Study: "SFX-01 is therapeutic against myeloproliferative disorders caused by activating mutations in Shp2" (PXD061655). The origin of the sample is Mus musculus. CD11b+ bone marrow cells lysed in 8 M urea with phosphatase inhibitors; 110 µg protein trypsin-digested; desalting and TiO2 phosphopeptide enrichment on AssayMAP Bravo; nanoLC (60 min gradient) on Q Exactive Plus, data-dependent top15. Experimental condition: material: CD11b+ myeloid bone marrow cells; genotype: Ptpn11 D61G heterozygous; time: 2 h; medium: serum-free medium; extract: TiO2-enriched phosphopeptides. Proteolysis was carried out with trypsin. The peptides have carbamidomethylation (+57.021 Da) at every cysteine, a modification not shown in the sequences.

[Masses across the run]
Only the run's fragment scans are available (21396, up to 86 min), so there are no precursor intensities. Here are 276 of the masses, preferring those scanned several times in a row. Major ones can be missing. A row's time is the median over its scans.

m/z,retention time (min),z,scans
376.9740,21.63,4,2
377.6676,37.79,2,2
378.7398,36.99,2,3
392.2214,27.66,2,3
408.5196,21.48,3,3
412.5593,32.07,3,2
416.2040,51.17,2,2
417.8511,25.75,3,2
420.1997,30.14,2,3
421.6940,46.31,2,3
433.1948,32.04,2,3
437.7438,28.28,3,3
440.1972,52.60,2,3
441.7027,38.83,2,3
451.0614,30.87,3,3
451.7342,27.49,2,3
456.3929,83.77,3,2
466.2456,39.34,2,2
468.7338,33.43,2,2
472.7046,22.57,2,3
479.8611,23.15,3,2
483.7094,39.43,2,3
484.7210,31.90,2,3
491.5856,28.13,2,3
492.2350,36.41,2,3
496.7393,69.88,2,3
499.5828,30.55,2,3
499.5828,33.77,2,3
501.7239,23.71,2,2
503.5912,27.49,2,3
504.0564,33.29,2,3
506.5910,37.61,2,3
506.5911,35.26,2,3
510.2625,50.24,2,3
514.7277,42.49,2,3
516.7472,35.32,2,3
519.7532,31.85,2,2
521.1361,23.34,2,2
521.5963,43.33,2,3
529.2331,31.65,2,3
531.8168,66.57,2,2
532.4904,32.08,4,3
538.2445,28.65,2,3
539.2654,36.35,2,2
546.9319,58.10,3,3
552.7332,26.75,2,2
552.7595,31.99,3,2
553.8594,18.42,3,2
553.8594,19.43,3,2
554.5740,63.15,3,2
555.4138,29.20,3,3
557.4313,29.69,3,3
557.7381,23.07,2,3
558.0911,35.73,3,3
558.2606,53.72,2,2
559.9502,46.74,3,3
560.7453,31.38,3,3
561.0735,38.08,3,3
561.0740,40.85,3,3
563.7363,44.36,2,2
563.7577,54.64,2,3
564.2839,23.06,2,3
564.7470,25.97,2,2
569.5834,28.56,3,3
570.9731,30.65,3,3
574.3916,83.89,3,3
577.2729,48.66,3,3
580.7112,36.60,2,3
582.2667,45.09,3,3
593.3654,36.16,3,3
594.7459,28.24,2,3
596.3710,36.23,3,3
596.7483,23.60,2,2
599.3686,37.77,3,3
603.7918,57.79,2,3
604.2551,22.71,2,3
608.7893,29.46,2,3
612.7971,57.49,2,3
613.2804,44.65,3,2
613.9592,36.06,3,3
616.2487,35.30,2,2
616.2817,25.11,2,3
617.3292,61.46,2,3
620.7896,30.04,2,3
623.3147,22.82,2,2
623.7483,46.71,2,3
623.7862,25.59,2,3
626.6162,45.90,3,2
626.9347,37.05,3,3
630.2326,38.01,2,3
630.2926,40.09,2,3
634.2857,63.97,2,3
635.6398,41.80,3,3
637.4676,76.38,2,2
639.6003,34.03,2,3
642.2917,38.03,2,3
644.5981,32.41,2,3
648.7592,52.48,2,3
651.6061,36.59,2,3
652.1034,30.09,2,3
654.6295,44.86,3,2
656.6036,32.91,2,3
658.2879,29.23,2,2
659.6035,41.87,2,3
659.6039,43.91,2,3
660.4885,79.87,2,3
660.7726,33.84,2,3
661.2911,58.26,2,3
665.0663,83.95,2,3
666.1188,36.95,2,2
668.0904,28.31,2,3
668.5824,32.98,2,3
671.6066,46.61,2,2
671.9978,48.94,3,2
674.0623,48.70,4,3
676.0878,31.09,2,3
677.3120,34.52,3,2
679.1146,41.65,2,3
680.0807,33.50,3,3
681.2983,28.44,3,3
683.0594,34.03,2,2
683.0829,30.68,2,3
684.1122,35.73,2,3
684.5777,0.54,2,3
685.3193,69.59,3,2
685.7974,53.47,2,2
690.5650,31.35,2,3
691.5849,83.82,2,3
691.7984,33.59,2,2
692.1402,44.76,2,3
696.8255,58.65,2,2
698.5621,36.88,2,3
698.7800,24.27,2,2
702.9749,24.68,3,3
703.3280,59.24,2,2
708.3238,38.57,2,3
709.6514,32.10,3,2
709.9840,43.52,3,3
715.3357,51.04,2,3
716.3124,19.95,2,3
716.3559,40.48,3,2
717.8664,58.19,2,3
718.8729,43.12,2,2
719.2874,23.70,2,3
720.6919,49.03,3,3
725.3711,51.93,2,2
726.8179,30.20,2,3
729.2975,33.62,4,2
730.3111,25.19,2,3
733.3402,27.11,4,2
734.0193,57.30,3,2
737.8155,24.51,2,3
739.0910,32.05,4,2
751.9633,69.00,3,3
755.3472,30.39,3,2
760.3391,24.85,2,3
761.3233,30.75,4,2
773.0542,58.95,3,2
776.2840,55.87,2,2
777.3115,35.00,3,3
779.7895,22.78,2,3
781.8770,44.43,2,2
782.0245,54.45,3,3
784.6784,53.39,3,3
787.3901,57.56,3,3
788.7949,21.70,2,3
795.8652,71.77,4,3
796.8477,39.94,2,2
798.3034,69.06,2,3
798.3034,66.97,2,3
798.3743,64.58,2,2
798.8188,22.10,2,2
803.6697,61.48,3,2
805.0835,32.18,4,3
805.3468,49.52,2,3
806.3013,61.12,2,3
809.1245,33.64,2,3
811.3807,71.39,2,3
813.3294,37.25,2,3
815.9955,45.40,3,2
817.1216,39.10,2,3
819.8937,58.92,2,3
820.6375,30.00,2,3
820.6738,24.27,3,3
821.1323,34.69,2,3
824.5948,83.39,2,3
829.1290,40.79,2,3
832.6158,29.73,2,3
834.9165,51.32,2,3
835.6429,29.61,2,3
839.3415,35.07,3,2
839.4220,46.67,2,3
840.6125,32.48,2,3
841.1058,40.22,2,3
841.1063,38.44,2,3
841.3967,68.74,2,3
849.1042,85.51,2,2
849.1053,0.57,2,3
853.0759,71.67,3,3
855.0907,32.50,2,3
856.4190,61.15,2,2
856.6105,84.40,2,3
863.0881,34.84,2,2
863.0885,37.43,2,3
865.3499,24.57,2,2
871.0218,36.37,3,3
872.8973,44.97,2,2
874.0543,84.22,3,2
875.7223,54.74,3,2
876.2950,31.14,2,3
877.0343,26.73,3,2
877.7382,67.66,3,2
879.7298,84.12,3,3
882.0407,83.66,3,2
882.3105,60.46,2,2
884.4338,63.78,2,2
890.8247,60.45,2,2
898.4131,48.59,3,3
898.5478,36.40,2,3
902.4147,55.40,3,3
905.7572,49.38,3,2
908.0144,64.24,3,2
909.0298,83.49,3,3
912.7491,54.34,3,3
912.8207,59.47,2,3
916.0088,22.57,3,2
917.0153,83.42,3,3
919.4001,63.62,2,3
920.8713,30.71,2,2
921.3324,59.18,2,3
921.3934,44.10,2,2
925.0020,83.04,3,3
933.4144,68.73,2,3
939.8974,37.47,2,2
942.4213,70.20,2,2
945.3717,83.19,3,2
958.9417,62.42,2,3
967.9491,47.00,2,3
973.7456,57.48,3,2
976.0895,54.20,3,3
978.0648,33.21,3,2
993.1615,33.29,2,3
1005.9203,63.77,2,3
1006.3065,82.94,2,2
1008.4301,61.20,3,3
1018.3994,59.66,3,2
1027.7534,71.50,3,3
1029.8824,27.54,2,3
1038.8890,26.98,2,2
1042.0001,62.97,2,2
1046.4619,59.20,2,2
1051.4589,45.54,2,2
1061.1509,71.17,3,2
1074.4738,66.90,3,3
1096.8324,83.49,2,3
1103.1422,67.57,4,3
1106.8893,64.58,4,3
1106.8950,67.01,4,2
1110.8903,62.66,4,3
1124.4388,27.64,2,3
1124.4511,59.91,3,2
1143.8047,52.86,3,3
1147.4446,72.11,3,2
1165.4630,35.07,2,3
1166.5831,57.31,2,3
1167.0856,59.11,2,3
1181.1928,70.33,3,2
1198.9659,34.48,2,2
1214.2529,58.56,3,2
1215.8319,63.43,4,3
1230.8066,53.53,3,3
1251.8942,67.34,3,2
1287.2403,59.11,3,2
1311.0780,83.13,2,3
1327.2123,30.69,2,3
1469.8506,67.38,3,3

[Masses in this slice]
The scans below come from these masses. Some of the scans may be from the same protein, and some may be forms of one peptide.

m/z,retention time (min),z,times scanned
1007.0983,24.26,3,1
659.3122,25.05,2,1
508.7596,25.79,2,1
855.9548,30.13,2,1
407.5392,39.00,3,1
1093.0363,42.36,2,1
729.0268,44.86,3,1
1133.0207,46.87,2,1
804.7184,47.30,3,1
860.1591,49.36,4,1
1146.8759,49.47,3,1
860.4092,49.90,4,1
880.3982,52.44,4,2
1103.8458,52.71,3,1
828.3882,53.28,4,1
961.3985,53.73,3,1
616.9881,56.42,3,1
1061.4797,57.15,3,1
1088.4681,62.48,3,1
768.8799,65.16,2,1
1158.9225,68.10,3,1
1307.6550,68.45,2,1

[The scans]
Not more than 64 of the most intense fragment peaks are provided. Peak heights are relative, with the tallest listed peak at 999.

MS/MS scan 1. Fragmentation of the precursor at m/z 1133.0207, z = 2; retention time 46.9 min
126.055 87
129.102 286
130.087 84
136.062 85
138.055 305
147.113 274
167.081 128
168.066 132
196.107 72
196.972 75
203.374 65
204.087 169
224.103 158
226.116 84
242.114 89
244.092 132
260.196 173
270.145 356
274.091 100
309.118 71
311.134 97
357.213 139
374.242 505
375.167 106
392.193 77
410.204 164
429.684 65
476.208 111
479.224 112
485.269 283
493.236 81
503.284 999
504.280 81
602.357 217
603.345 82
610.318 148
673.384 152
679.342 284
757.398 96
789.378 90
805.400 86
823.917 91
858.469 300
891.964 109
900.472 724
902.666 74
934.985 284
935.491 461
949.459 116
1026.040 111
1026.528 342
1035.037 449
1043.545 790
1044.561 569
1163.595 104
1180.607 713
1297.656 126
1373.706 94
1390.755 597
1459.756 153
Top candidate: TVS(+79.97)PGSVS(+79.97)PIHGQGQAVENLK
Estimated probability: 0.90
Other possibilities: T(+79.97)VSPGSVS(+79.97)PIHGQGQAVENLK (prob. 0.10)
From: Intersectin-2 (Itsn2, Q9Z0R6)
Assigned peaks (best match): 129.10 y1-H2O; 130.09 y1-NH3; 147.11 y1; 224.10 internal-PGS-H2O; 242.11 internal-PGS; 244.09 internal-EN; 260.20 y2; 270.15 b3-H3PO4; 357.21 y3-NH3; 374.24 y3; 485.27 y4-H2O; 503.28 y4; 602.36 y5; 610.32 b7-H3PO4; 673.38 y6; 858.47 y8; 900.47 y18-H3PO4++; 949.46 y18++; 1026.53 y10-NH3; 1043.55 y10; 1163.60 y11-NH3; 1180.61 y11; 1373.71 y13-NH3; 1390.76 y13; 1459.76 y14-H3PO4

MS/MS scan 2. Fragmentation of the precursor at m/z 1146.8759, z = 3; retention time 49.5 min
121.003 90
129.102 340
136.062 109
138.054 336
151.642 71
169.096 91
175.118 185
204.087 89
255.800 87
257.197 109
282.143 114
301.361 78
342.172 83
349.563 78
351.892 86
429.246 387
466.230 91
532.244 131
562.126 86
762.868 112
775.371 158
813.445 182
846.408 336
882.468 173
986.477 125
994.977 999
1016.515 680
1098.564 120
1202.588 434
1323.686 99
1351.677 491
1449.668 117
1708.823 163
Top candidate: KKGDGVLDS(+79.97)PDSGLPPSPSPSHWGLAATAGGGGER selected as M+1
Estimated probability: 0.80
Other possibilities: KKGDGVLDSPDS(+79.97)GLPPSPSPSHWGLAATAGGGGER selected as M+1 (prob. 0.10)
From: Refilin-B (Rflnb, Q5SVD0)
Assigned peaks (best match): 129.10 b2++; 175.12 y1; 257.20 b2; 282.14 internal-PPS; 429.25 b4; 466.23 internal-PPSPS; 532.24 y6; 775.37 y9; 813.45 b8; 846.41 y10; 882.47 b9-H3PO4; 986.48 y21-NH3++; 994.98 y21++; 1016.52 y12; 1202.59 y13; 1351.68 b14-H3PO4; 1449.67 b14

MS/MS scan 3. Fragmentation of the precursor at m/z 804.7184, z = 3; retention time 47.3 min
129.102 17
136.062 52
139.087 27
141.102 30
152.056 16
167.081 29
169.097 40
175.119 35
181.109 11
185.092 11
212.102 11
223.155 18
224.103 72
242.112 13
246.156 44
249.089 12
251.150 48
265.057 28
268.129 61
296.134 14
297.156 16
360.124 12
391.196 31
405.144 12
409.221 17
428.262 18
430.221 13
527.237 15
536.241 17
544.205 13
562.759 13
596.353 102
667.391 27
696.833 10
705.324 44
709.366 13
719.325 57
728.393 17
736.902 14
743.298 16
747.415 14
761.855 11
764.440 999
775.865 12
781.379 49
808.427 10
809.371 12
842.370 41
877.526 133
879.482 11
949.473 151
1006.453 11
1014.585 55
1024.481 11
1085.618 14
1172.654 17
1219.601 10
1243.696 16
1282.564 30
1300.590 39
Top candidate: S(+79.97)PTM(+15.99)EQAVQTASAHLPAPAPVGR
Estimated probability: 0.90
Other possibilities: SPT(+79.97)M(+15.99)EQAVQTASAHLPAPAPVGR (prob. 0.10)
From: Protein LSM14 homolog A (Lsm14a, Q8K2F8)
Assigned peaks (best match): 141.10 internal-PA-CO; 167.08 b2-H3PO4; 169.10 internal-PA; 175.12 y1; 223.16 internal-HL-CO; 249.09 internal-TM(+15.99); 251.15 internal-HL; 265.06 b2; 268.13 b3-H3PO4; 296.13 internal-SAH; 405.14 internal-M(+15.99)EQ; 409.22 internal-SAHL; 428.26 y4; 544.21 b5-H3PO4; 596.35 y6; 667.39 y7; 719.33 b14-H3PO4++; 728.39 y15-NH3++; 736.90 y15++; 743.30 b7-H3PO4; 747.42 y8-NH3; 764.44 y8; 775.87 b15-H3PO4++; 842.37 b8-H3PO4; 877.53 y9; 1014.59 y10; 1085.62 y11; 1172.65 y12; 1243.70 y13; 1300.59 b13-H3PO4

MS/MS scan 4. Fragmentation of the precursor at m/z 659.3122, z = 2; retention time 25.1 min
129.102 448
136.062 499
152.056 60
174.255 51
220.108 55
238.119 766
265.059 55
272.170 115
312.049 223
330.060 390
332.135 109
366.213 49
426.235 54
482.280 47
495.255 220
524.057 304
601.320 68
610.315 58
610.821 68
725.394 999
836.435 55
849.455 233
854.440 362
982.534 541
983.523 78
Top candidate: S(+79.97)PAKEPVEQPR
Estimated probability: 0.99
Other possibilities: none in contention
From: Msx2-interacting protein (Spen, Q62504)
Assigned peaks: 238.12 b3-H3PO4; 265.06 b2; 272.17 y2; 366.21 b4-H3PO4; 426.24 internal-PAKE; 495.26 b5-H3PO4; 725.39 y6; 836.44 y7-H2O; 854.44 y7; 982.53 y8

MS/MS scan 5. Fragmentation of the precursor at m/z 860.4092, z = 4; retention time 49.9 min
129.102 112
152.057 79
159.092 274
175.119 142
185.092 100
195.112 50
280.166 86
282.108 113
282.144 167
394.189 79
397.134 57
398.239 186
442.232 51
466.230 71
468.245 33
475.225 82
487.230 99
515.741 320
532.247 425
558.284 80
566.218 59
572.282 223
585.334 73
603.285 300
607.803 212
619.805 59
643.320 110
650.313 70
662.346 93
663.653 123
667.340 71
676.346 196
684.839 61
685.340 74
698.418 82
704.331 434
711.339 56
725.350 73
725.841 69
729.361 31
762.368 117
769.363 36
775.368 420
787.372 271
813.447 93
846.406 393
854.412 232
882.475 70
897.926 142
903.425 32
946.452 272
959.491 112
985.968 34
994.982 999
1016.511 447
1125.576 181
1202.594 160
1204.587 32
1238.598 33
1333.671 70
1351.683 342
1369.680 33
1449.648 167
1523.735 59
Top candidate: KKGDGVLDS(+79.97)PDSGLPPSPSPSHWGLAATAGGGGER selected as M+1
Estimated probability: 0.90
Other possibilities: KKGDGVLDSPDS(+79.97)GLPPSPSPSHWGLAATAGGGGER selected as M+1 (prob. 0.10)
From: Refilin-B (Rflnb, Q5SVD0)
Assigned peaks (best match): 129.10 b2++; 159.09 immonium W; 175.12 y1; 185.09 internal-PS; 195.11 internal-PP; 282.14 internal-PPS; 466.23 internal-PPSPS; 475.23 y5; 532.25 y6; 585.33 b6; 603.29 y7; 619.81 b13-H3PO4++; 663.65 y21+++; 676.35 b14-H3PO4++; 698.42 b7; 704.33 y8; 762.37 y16++; 775.37 y9; 813.45 b8; 846.41 y10; 854.41 y18++; 882.48 b9-H3PO4; 897.93 y19++; 946.45 y20++; 959.49 y11; 985.97 y21-H2O++; 994.98 y21++; 1016.51 y12; 1202.59 y13; 1238.60 b13-H3PO4; 1351.68 b14-H3PO4; 1449.65 b14; 1523.74 y16

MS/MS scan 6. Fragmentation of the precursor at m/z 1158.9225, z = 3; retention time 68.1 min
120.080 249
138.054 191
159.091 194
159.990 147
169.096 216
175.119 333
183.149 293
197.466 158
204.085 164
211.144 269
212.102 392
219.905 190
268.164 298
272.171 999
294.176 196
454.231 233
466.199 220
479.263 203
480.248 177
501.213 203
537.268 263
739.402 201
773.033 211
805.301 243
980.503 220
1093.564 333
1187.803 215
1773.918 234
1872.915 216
Top candidate: APVAGTLEPDAAVTPIVPNPASLTHSLAAICS(+79.97)PR selected as M+1
Estimated probability: 0.55
Other possibilities: none of these (prob. 0.45)
From: Refilin-B (Rflnb, Q5SVD0), if the peptide is right
Assigned peaks: 169.10 b2; 175.12 y1; 268.16 b3; 272.17 y2; 454.23 internal-PDAAV; 479.26 b6-H2O; 739.40 b8; 1093.56 b12; 1773.92 y17-H3PO4

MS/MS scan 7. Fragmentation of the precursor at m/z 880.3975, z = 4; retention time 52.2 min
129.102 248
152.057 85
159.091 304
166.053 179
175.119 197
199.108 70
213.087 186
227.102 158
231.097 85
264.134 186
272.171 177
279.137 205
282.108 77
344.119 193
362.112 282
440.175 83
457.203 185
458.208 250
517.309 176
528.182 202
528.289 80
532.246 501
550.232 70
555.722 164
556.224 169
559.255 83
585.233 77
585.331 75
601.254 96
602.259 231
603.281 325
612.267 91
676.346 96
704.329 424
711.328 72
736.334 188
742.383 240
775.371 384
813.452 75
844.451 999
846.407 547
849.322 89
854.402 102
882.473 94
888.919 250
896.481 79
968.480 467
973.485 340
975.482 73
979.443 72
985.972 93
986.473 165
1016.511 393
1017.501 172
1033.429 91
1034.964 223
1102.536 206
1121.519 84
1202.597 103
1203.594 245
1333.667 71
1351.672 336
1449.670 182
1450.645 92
Top candidate: KKGDGVLDS(+79.97)PDSGLPPS(+79.97)PSPSHWGLAATAGGGGER selected as M+1
Estimated probability: 0.55
Other possibilities: KKGDGVLDS(+79.97)PDSGLPPSPS(+79.97)PSHWGLAATAGGGGER selected as M+1 (prob. 0.15); KKGDGVLDSPDS(+79.97)GLPPS(+79.97)PSPSHWGLAATAGGGGER selected as M+1 (prob. 0.05); KKGDGVLDS(+79.97)PDSGLPPSPSPS(+79.97)HWGLAATAGGGGER selected as M+1 (prob. 0.05); none of these (prob. 0.20)
From: Refilin-B (Rflnb, Q5SVD0)
Assigned peaks (best match): 129.10 b2++; 159.09 immonium W; 175.12 y1; 213.09 internal-PD; 362.11 internal-PPS(+79.97); 458.21 y5-NH3; 532.25 y6; 585.33 b6; 603.28 y7; 676.35 b14-H3PO4++; 704.33 y8; 775.37 y9; 813.45 b8; 846.41 y10; 854.40 y18++; 882.47 b9-H3PO4; 888.92 y19-H3PO4++; 985.97 y21-H3PO4++; 986.47 y21-H3PO4++ 13C; 1016.51 y12; 1034.96 y21++; 1202.60 y13; 1203.59 y13 13C; 1351.67 b14-H3PO4; 1449.67 b14

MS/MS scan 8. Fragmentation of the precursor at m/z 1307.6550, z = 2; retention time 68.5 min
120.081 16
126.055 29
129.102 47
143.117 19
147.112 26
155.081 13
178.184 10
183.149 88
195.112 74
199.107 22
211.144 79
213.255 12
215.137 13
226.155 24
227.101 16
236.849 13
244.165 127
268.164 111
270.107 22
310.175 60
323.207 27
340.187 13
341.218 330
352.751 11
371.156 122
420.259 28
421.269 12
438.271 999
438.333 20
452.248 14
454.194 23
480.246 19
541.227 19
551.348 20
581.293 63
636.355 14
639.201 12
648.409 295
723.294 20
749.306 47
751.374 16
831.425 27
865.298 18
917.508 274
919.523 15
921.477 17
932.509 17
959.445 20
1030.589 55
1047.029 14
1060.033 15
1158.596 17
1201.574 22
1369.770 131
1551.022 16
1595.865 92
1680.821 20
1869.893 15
Top candidate: GIPLPTGDTS(+79.97)PEPELLPGDPLPPPK
Estimated probability: 0.75
Other possibilities: GIPLPTGDT(+79.97)SPEPELLPGDPLPPPK (prob. 0.10); none of these (prob. 0.15)
From: Eukaryotic translation initiation factor 3 subunit G (Eif3g, Q9Z1D1)
Assigned peaks (best match): 129.10 y1-H2O; 143.12 a2; 147.11 y1; 155.08 internal-PG; 183.15 internal-IP-CO; 195.11 internal-PP; 199.11 internal-PT; 211.14 internal-IP; 226.16 y2-H2O; 227.10 internal-PE; 244.17 y2; 268.16 b3; 270.11 internal-PGD; 323.21 y3-H2O; 340.19 internal-PEL; 341.22 y3; 371.16 internal-PTGD; 420.26 y4-H2O; 438.27 y4; 480.25 internal-PGDPL; 581.29 internal-PLPTGD; 639.20 internal-PTGDTS(+79.97); 648.41 y6; 917.51 y9; 1030.59 y10; 1369.77 y13; 1595.87 y15

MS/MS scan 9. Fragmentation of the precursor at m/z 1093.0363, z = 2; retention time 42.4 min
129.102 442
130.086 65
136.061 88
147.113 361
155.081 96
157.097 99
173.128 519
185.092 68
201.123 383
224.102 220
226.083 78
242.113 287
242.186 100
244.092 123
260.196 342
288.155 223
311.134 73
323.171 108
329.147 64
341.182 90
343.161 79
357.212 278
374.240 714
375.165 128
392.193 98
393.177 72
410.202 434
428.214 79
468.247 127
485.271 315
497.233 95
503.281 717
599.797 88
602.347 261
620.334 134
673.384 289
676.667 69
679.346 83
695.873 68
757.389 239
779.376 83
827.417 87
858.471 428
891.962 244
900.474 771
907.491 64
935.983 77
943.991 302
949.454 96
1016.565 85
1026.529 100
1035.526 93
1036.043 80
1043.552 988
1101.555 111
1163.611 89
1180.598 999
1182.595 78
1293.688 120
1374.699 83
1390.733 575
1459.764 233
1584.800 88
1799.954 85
Against scan 1, this peptide measures about 79.97 Da lighter. Recurring here: that scan's y4, y5, y6, y8, y10, y11, y13 and y18++.
Top candidate: TVSPGSVS(+79.97)PIHGQGQAVENLK
Estimated probability: 0.98
Other possibilities: none in contention
From: Intersectin-2 (Itsn2, Q9Z0R6)
Assigned peaks: 129.10 y1-H2O; 130.09 y1-NH3; 147.11 y1; 155.08 internal-PG; 157.10 internal-SP-CO; 173.13 a2; 185.09 internal-SP; 201.12 b2; 224.10 internal-SPG-H2O; 226.08 internal-EN-H2O; 242.11 internal-SPG; 242.19 y2-H2O; 244.09 internal-EN; 260.20 y2; 288.16 b3; 329.15 internal-SPGS; 341.18 internal-VSPG; 343.16 internal-VEN; 357.21 y3-NH3; 374.24 y3; 428.21 internal-QAVE; 485.27 y4-H2O; 503.28 y4; 602.35 y5; 673.38 y6; 695.87 y13++; 779.38 y14++; 858.47 y8; 900.47 y18-H3PO4++; 907.49 b10-H3PO4; 943.99 y19-H3PO4++; 949.45 y18++; 1026.53 y10-NH3; 1043.55 y10; 1101.56 b12-H3PO4; 1180.60 y11; 1293.69 y12; 1390.73 y13; 1459.76 y14-H3PO4; 1584.80 b17-H3PO4; 1799.95 y18-H3PO4

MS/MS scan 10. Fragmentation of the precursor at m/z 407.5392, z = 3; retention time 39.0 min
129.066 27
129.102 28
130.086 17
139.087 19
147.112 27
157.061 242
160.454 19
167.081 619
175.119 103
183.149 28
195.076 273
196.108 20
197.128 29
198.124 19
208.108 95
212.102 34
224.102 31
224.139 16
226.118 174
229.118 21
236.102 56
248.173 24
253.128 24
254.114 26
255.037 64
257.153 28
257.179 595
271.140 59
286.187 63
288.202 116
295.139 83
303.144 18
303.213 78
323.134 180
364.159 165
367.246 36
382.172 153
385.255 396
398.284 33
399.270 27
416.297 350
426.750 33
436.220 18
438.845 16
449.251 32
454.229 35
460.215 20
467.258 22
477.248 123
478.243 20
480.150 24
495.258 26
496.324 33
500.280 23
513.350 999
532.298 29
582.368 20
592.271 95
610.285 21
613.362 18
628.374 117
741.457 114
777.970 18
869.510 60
Top candidate: S(+79.97)SPQLDPLRK
Estimated probability: 0.50
Other possibilities: SS(+79.97)PQLDPLRK (prob. 0.45)
From: Protein LSM14 homolog A (Lsm14a, Q8K2F8)
Assigned peaks (best match): 129.10 y1-H2O; 130.09 y1-NH3; 147.11 y1; 157.06 b2-H3PO4; 198.12 internal-PQ-CO; 226.12 internal-PQ; 229.12 internal-LD; 254.11 b3-H3PO4; 255.04 b2; 257.18 y4++; 286.19 y2-NH3; 303.21 y2; 367.25 internal-PLR; 382.17 b4-H3PO4; 398.28 y3-H2O; 399.27 y3-NH3; 416.30 y3; 426.75 y7-NH3++; 454.23 internal-PQLD; 480.15 b4; 495.26 b5-H3PO4; 496.32 y4-NH3; 513.35 y4; 610.29 b6-H3PO4; 628.37 y5; 741.46 y6

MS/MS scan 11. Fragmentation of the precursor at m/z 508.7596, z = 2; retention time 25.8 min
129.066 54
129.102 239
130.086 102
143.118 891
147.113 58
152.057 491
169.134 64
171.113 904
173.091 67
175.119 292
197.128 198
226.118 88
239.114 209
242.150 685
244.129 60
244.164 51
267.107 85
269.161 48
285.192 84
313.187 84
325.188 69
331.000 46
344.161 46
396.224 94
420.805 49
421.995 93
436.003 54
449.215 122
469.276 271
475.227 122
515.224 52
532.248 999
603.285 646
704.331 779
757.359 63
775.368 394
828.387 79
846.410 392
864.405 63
Top candidate: GLAATAGGGGER
Estimated probability: 0.99
Other possibilities: none in contention
From: Refilin-B (Rflnb, Q5SVD0)
Assigned peaks: 129.07 internal-AG; 143.12 a2; 171.11 b2; 173.09 internal-AT; 175.12 y1; 226.12 internal-AAT-H2O; 242.15 b3; 244.13 internal-AAT; 285.19 a4; 313.19 b4; 344.16 y3-NH3; 396.22 b5-H2O; 475.23 y5; 515.22 y6-NH3; 532.25 y6; 603.29 y7; 704.33 y8; 757.36 y9-H2O; 775.37 y9; 846.41 y10

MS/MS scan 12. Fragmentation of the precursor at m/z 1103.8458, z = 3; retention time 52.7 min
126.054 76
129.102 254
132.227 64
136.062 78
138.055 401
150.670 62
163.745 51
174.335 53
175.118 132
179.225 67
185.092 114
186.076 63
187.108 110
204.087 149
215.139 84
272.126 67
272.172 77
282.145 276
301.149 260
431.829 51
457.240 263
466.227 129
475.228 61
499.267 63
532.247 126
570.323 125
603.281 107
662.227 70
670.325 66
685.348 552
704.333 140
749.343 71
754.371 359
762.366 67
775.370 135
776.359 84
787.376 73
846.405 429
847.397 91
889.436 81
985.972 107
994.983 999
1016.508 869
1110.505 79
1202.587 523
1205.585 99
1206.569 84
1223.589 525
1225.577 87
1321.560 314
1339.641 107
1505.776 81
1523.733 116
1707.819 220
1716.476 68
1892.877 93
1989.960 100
Compared with scan 11, this peptide measures about 2293.01 Da heavier. The peaks in common include scan 11's y1, y5, y6, y7, y8, y9 and y10.
Top candidate: KGDGVLDS(+79.97)PDSGLPPSPSPSHWGLAATAGGGGER
Estimated probability: 0.90
Other possibilities: KGDGVLDSPDS(+79.97)GLPPSPSPSHWGLAATAGGGGER (prob. 0.10)
From: Refilin-B (Rflnb, Q5SVD0)
Assigned peaks (best match): 175.12 y1; 185.09 internal-PS; 282.15 internal-PPS; 301.15 b3; 457.24 b5; 466.23 internal-PPSPS; 475.23 y5; 532.25 y6; 570.32 b6; 603.28 y7; 670.33 y14++; 685.35 b7; 704.33 y8; 749.34 b15-H2O++; 754.37 b8-H3PO4; 762.37 y16++; 775.37 y9; 846.41 y10; 985.97 y21-H2O++; 994.98 y21++; 1016.51 y12; 1110.51 b12-H3PO4; 1202.59 y13; 1223.59 b13-H3PO4; 1321.56 b13; 1339.64 y14; 1523.73 y16; 1707.82 y18

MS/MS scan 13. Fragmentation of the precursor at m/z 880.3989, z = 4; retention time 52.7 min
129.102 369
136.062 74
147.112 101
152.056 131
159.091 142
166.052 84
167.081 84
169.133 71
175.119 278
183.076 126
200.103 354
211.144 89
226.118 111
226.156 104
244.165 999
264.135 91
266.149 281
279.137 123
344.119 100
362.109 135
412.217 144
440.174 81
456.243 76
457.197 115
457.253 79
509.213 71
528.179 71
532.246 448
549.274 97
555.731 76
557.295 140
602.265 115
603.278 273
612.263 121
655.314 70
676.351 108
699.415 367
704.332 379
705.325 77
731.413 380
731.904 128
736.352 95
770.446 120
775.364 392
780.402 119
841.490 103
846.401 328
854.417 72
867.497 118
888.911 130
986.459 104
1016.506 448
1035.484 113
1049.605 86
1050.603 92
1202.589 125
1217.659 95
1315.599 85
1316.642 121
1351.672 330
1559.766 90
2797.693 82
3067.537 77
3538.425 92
Top candidate: KKGDGVLDS(+79.97)PDSGLPPS(+79.97)PSPSHWGLAATAGGGGER selected as M+1
Estimated probability: 0.60
Other possibilities: KKGDGVLDSPDS(+79.97)GLPPS(+79.97)PSPSHWGLAATAGGGGER selected as M+1 (prob. 0.10); KKGDGVLDS(+79.97)PDSGLPPSPS(+79.97)PSHWGLAATAGGGGER selected as M+1 (prob. 0.10); none of these (prob. 0.20)
From: Refilin-B (Rflnb, Q5SVD0)
Assigned peaks (best match): 129.10 b2++; 159.09 immonium W; 175.12 y1; 362.11 internal-PPS(+79.97); 412.22 b4-NH3; 532.25 y6; 603.28 y7; 676.35 b14-H3PO4++; 704.33 y8; 705.33 y15-NH3++; 775.36 y9; 846.40 y10; 854.42 y18++; 888.91 y19-H3PO4++; 1016.51 y12; 1202.59 y13; 1351.67 b14-H3PO4

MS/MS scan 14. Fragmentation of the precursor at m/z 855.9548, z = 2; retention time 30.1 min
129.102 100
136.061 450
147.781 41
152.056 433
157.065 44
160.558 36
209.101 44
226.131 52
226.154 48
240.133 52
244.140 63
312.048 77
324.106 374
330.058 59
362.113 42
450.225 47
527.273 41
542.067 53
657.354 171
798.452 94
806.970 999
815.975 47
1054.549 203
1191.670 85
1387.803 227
Top candidate: RS(+79.97)PVPARPLPPTSQK
Estimated probability: 0.60
Other possibilities: none of these (prob. 0.40)
From: Protein LSM14 homolog A (Lsm14a, Q8K2F8), if the peptide is right
Assigned peaks: 129.10 y1-H2O; 226.13 b2-H3PO4; 324.11 b2; 657.35 y6; 806.97 prec-H3PO4++; 1054.55 b9; 1191.67 y11; 1387.80 y13

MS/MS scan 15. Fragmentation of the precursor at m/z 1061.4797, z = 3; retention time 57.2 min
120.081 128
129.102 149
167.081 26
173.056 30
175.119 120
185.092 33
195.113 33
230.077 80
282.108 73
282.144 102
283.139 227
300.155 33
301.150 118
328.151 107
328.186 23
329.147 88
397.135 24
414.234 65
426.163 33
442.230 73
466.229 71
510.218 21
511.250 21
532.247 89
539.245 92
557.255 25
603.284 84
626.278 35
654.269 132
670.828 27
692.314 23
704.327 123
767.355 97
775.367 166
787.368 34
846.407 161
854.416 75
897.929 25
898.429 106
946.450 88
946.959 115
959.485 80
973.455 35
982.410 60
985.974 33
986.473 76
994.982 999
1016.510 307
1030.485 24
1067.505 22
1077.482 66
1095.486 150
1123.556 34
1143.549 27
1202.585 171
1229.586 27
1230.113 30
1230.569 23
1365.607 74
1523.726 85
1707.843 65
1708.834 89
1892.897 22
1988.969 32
Top candidate: GDGVLDS(+79.97)PDSGLPPSPSPSHWGLAATAGGGGER selected as M+1
Estimated probability: 0.98
Other possibilities: none in contention
From: Refilin-B (Rflnb, Q5SVD0)
Assigned peaks: 167.08 internal-PS-H2O; 173.06 b2; 175.12 y1; 185.09 internal-PS; 195.11 internal-PP; 230.08 b3; 282.14 internal-PPS; 301.15 a4; 328.19 internal-VLD; 329.15 b4; 414.23 a5; 442.23 b5; 466.23 internal-PPSPS; 532.25 y6; 539.25 b6-H2O; 557.26 b6; 603.28 y7; 626.28 b7-H3PO4; 692.31 internal-PSPSHW; 704.33 y8; 775.37 y9; 846.41 y10; 854.42 y18++; 897.93 y19++; 898.43 y19++ 13C; 946.45 y20++; 946.96 y20++ 13C; 959.49 y11; 982.41 b11-H3PO4; 985.97 y21-H2O++; 986.47 y21-NH3++; 994.98 y21++; 1016.51 y12; 1095.49 b12-H3PO4; 1123.56 y24++; 1202.59 y13; 1229.59 y26++; 1523.73 y16; 1988.97 y21

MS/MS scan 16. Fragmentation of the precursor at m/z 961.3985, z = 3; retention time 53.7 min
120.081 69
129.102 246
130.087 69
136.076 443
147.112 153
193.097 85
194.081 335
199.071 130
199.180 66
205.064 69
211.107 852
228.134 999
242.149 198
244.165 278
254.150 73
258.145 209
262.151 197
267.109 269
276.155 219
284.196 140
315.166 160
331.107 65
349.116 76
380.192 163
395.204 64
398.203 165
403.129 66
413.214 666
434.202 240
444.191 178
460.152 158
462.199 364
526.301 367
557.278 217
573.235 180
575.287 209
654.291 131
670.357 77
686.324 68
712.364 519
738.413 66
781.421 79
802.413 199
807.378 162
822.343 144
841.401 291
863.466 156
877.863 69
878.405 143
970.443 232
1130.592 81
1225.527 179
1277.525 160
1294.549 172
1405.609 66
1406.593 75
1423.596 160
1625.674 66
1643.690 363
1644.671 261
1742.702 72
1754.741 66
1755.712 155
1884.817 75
Top candidate: VQSGM(+15.99)GLILQGYES(+79.97)GS(+79.97)EEEGEIHEK
Estimated probability: 0.60
Other possibilities: VQSGM(+15.99)GLILQGY(+79.97)ESGS(+79.97)EEEGEIHEK (prob. 0.25); VQSGM(+15.99)GLILQGY(+79.97)ES(+79.97)GSEEEGEIHEK (prob. 0.05)
From: Serine/threonine-protein kinase PRP4 homolog (Prp4k, Q61136)
Assigned peaks (best match): 129.10 y1-H2O; 130.09 y1-NH3; 136.08 immonium Y; 147.11 y1; 205.06 internal-GM(+15.99); 211.11 b2-NH3; 228.13 b2; 242.15 internal-LQ; 258.15 y2-H2O; 267.11 internal-HE; 276.16 y2; 284.20 internal-GLI; 315.17 b3; 349.12 internal-SGM(+15.99)G; 380.19 internal-EIH; 395.20 y3-H2O; 413.21 y3; 526.30 y4; 712.36 y6; 738.41 b8-CH4SO; 802.41 b8; 841.40 y7; 970.44 y8; 1225.53 y11-H3PO4

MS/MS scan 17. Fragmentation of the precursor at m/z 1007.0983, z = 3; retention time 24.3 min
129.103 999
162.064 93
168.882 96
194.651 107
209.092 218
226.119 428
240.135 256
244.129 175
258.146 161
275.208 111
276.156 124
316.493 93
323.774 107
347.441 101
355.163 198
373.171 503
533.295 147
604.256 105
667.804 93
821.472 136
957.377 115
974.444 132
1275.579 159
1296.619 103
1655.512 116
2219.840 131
Top candidate: unknown

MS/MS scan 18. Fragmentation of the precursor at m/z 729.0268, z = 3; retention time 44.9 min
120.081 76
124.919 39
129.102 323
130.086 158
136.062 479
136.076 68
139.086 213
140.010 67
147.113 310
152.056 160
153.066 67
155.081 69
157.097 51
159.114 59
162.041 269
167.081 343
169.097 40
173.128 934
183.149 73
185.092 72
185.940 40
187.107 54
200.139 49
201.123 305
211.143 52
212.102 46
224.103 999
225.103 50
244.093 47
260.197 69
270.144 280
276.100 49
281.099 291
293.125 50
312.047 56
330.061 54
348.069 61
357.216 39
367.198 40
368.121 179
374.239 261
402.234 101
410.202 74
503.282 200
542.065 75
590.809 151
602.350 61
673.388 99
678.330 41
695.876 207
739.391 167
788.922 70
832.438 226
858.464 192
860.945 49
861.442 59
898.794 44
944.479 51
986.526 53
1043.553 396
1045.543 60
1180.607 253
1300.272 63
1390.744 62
Same neutral mass as scan 9, at another charge, but 3 min later. A modification may sit on another residue here, which would move the fragments between the two sites. The peaks in common include scan 9's y4, y5, y6, y8, y10, y11, y13 and y13++.
Top candidate: TVS(+79.97)PGSVSPIHGQGQAVENLK
Estimated probability: 0.98
Other possibilities: none in contention
From: Intersectin-2 (Itsn2, Q9Z0R6)
Assigned peaks: 129.10 y1-H2O; 130.09 y1-NH3; 147.11 y1; 155.08 internal-PG; 157.10 internal-SP-CO; 159.11 internal-SV-CO; 167.08 internal-SP-H2O; 169.10 internal-SV-H2O; 173.13 a2; 183.15 internal-PI-CO; 185.09 internal-SP; 187.11 internal-SV; 201.12 b2; 211.14 internal-PI; 244.09 internal-EN; 260.20 y2; 270.14 b3-H3PO4; 357.22 y3-NH3; 367.20 b4-H3PO4; 368.12 b3; 374.24 y3; 503.28 y4; 590.81 y11++; 602.35 y5; 673.39 y6; 695.88 y13++; 739.39 y14++; 788.92 y15++; 832.44 y16++; 858.46 y8; 860.95 y17++; 861.44 y17++ 13C; 986.53 y9; 1043.55 y10; 1180.61 y11; 1390.74 y13

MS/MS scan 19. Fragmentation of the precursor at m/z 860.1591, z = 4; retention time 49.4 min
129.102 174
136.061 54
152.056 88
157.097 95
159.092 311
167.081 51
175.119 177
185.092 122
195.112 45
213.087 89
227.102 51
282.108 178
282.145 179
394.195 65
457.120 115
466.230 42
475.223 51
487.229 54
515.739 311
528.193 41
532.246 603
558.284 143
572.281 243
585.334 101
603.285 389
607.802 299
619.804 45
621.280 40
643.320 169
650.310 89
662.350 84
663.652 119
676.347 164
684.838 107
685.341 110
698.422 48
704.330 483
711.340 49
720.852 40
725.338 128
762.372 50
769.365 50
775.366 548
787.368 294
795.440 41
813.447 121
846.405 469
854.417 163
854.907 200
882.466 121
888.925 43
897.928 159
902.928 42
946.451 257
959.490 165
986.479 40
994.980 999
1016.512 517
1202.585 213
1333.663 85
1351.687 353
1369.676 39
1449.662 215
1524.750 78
Compared with scan 12, this peptide measures about 128.09 Da heavier. Shared peaks include that scan's y7, y8, y9, y10, y12, y13, y16++ and y21++. Shifted by that mass: scan 12's b5 to 585.33 (b6 here), b6 to 698.42 (b7 here), b7 to 813.45 (b8 here), b13 to 1449.66 (b14 here).
Top candidate: KKGDGVLDS(+79.97)PDSGLPPSPSPSHWGLAATAGGGGER
Estimated probability: 0.90
Other possibilities: KKGDGVLDSPDS(+79.97)GLPPSPSPSHWGLAATAGGGGER (prob. 0.05)
From: Refilin-B (Rflnb, Q5SVD0)
Assigned peaks (best match): 129.10 b2++; 157.10 internal-GV; 159.09 immonium W; 167.08 internal-PS-H2O; 175.12 y1; 185.09 internal-PS; 195.11 internal-PP; 213.09 internal-PD; 282.15 internal-PPS; 466.23 internal-PPSPS; 475.22 y5; 532.25 y6; 585.33 b6; 603.29 y7; 619.80 b13-H3PO4++; 663.65 y21+++; 676.35 b14-H3PO4++; 698.42 b7; 704.33 y8; 725.34 b14++; 762.37 y16++; 775.37 y9; 795.44 b8-H2O; 813.45 b8; 846.41 y10; 854.42 y18++; 882.47 b9-H3PO4; 888.93 y19-H2O++; 897.93 y19++; 946.45 y20++; 959.49 y11; 986.48 y21-NH3++; 994.98 y21++; 1016.51 y12; 1202.59 y13; 1351.69 b14-H3PO4; 1449.66 b14

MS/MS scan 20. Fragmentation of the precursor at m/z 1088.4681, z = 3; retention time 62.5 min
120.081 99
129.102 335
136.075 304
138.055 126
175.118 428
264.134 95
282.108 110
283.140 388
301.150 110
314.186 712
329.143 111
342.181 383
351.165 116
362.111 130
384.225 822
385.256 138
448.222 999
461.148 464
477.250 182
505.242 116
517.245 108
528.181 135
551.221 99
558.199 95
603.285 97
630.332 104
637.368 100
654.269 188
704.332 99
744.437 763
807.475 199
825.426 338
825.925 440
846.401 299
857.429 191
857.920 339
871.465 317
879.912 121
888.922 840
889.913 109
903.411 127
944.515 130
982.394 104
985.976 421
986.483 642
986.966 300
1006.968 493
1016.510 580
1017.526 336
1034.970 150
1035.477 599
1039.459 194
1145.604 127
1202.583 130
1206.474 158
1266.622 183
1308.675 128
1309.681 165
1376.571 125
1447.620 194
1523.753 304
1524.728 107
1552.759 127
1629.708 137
Top candidate: GDGVLDS(+79.97)PDSGLPPSPS(+79.97)PSHWGLAATAGGGGER selected as M+2
Estimated probability: 0.35
Other possibilities: GDGVLDS(+79.97)PDSGLPPS(+79.97)PSPSHWGLAATAGGGGER selected as M+2 (prob. 0.30); GDGVLDSPDS(+79.97)GLPPSPS(+79.97)PSHWGLAATAGGGGER selected as M+2 (prob. 0.10); GDGVLDSPDS(+79.97)GLPPS(+79.97)PSPSHWGLAATAGGGGER selected as M+2 (prob. 0.05); none of these (prob. 0.20)
From: Refilin-B (Rflnb, Q5SVD0)
Assigned peaks (best match): 175.12 y1; 301.15 a4; 329.14 b4; 362.11 internal-PS(+79.97)P; 603.29 y7; 704.33 y8; 846.40 y10; 888.92 y19-H3PO4++; 982.39 b11-H3PO4; 985.98 y21-H3PO4++; 986.48 y21-H3PO4++ 13C; 1016.51 y12; 1034.97 y21++; 1035.48 y21++ 13C; 1202.58 y13; 1523.75 y16

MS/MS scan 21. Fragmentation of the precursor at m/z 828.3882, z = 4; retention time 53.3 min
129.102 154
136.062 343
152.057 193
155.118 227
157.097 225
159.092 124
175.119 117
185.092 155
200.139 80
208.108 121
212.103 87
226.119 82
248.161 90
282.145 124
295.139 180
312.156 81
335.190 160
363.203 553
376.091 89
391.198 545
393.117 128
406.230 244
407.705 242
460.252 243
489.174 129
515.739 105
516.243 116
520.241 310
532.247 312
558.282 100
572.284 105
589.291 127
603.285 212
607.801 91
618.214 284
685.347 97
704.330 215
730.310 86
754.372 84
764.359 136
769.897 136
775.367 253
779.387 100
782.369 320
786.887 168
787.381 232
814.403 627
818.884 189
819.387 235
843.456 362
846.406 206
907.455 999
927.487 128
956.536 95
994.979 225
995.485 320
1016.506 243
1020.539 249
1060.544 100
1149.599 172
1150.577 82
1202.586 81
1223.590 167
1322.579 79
Top candidate: KGDGVLDS(+79.97)PDSGLPPSPSPSHWGLAATAGGGGER selected as M+1
Estimated probability: 0.80
Other possibilities: KGDGVLDSPDS(+79.97)GLPPSPSPSHWGLAATAGGGGER selected as M+1 (prob. 0.05)
From: Refilin-B (Rflnb, Q5SVD0)
Assigned peaks (best match): 159.09 immonium W; 175.12 y1; 532.25 y6; 603.29 y7; 685.35 b7; 704.33 y8; 754.37 b8-H3PO4; 775.37 y9; 846.41 y10; 994.98 y21++; 995.49 y21++ 13C; 1016.51 y12; 1202.59 y13; 1223.59 b13-H3PO4

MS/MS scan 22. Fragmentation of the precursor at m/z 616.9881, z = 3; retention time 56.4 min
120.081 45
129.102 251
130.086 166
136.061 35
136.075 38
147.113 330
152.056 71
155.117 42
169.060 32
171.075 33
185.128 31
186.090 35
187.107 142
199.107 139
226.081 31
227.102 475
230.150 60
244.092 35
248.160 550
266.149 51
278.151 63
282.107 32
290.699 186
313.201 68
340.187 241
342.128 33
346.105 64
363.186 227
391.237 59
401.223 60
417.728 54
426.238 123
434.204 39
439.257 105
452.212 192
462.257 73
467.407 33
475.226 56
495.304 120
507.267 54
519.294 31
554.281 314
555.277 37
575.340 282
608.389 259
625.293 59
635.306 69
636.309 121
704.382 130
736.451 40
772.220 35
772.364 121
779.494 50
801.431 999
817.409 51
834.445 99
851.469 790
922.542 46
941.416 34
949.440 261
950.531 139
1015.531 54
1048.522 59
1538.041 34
Top candidate: VGRLS(+79.97)LQDVPELVDTK
Estimated probability: 0.99
Other possibilities: none in contention
From: Refilin-B (Rflnb, Q5SVD0)
Assigned peaks: 129.10 a2; 130.09 y1-NH3; 147.11 y1; 199.11 internal-PE-CO; 227.10 internal-PE; 230.15 y2-H2O; 244.09 internal-QD; 248.16 y2; 313.20 b3; 340.19 internal-PEL; 363.19 y3; 401.22 y7++; 426.24 b8-H3PO4++; 439.26 internal-VPEL; 462.26 y4; 475.23 b8++; 495.30 b5-H3PO4; 554.28 internal-PELVD; 575.34 y5; 608.39 b6-H3PO4; 704.38 y6; 736.45 b7-H3PO4; 801.43 y7; 817.41 b7-NH3; 851.47 b8-H3PO4; 949.44 b8; 950.53 b9-H3PO4; 1015.53 y9; 1048.52 b9

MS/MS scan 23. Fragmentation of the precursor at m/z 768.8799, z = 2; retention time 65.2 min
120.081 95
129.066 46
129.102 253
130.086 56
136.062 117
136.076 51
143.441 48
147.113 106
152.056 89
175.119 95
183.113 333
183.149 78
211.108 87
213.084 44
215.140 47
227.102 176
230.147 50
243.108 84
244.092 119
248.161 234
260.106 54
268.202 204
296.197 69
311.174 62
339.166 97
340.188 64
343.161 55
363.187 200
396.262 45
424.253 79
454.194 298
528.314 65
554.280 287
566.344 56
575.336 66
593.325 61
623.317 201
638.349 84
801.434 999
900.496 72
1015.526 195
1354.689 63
Compared with scan 22, the neutral mass is about 312.20 Da lighter. Recurring here: scan 22's y1, y2, y3, y5, y7 and y9.
Top candidate: LS(+79.97)LQDVPELVDTK
Estimated probability: 0.99
Other possibilities: none in contention
From: Refilin-B (Rflnb, Q5SVD0)
Assigned peaks: 129.10 y1-H2O; 130.09 y1-NH3; 147.11 y1; 183.11 b2-H3PO4; 227.10 internal-PE; 230.15 y2-H2O; 244.09 internal-QD; 248.16 y2; 296.20 b3-H3PO4; 340.19 internal-PEL; 343.16 internal-QDV; 363.19 y3; 424.25 b4-H3PO4; 554.28 internal-PELVD; 575.34 y5; 638.35 b6-H3PO4; 801.43 y7; 900.50 y8; 1015.53 y9

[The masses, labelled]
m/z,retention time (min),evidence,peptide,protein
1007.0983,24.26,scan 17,no label,-
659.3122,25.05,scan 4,S(+79.97)PAKEPVEQPR,Spen
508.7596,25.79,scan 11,GLAATAGGGGER,Rflnb
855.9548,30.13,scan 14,RS(+79.97)PVPARPLPPTSQK (uncertain),"Lsm14a, if the peptide is right"
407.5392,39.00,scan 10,S(+79.97)SPQLDPLRK (site uncertain),Lsm14a
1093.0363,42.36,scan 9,TVSPGSVS(+79.97)PIHGQGQAVENLK,Itsn2
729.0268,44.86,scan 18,TVS(+79.97)PGSVSPIHGQGQAVENLK,Itsn2
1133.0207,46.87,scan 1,TVS(+79.97)PGSVS(+79.97)PIHGQGQAVENLK (site uncertain),Itsn2
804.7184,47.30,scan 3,S(+79.97)PTM(+15.99)EQAVQTASAHLPAPAPVGR (site uncertain),Lsm14a
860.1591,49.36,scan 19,KKGDGVLDS(+79.97)PDSGLPPSPSPSHWGLAATAGGGGER (site uncertain),Rflnb
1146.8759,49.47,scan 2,KKGDGVLDS(+79.97)PDSGLPPSPSPSHWGLAATAGGGGER selected as M+1 (site uncertain),Rflnb
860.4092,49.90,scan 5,KKGDGVLDS(+79.97)PDSGLPPSPSPSHWGLAATAGGGGER selected as M+1 (site uncertain),Rflnb
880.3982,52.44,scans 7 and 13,KKGDGVLDS(+79.97)PDSGLPPS(+79.97)PSPSHWGLAATAGGGGER selected as M+1 (site uncertain),Rflnb
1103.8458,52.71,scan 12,KGDGVLDS(+79.97)PDSGLPPSPSPSHWGLAATAGGGGER (site uncertain),Rflnb
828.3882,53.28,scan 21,KGDGVLDS(+79.97)PDSGLPPSPSPSHWGLAATAGGGGER selected as M+1 (site uncertain),Rflnb
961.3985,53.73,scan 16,VQSGM(+15.99)GLILQGYES(+79.97)GS(+79.97)EEEGEIHEK (site uncertain),Prp4k
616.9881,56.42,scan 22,VGRLS(+79.97)LQDVPELVDTK,Rflnb
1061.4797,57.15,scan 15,GDGVLDS(+79.97)PDSGLPPSPSPSHWGLAATAGGGGER selected as M+1,Rflnb
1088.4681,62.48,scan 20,GDGVLDS(+79.97)PDSGLPPSPS(+79.97)PSHWGLAATAGGGGER selected as M+2 (site uncertain),Rflnb
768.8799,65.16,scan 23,LS(+79.97)LQDVPELVDTK,Rflnb
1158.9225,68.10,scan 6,APVAGTLEPDAAVTPIVPNPASLTHSLAAICS(+79.97)PR selected as M+1 (uncertain),"Rflnb, if the peptide is right"
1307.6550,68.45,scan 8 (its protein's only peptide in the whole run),GIPLPTGDTS(+79.97)PEPELLPGDPLPPPK (site uncertain),Eif3g (rests on one peptide)

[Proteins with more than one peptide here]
- Scans 2, 5, 7, 11, 12, 13, 15, 19, 20, 21, 22 and 23: 6 peptides of Refilin-B (Rflnb, Q5SVD0). These scans cover residues 2-52 of its 216 residues. Scan 6 may belong here too.
- Scans 3 and 10: 2 peptides of Protein LSM14 homolog A (Lsm14a, Q8K2F8). These scans cover residues 182-214 of its 462 residues. Scan 14 may belong here too.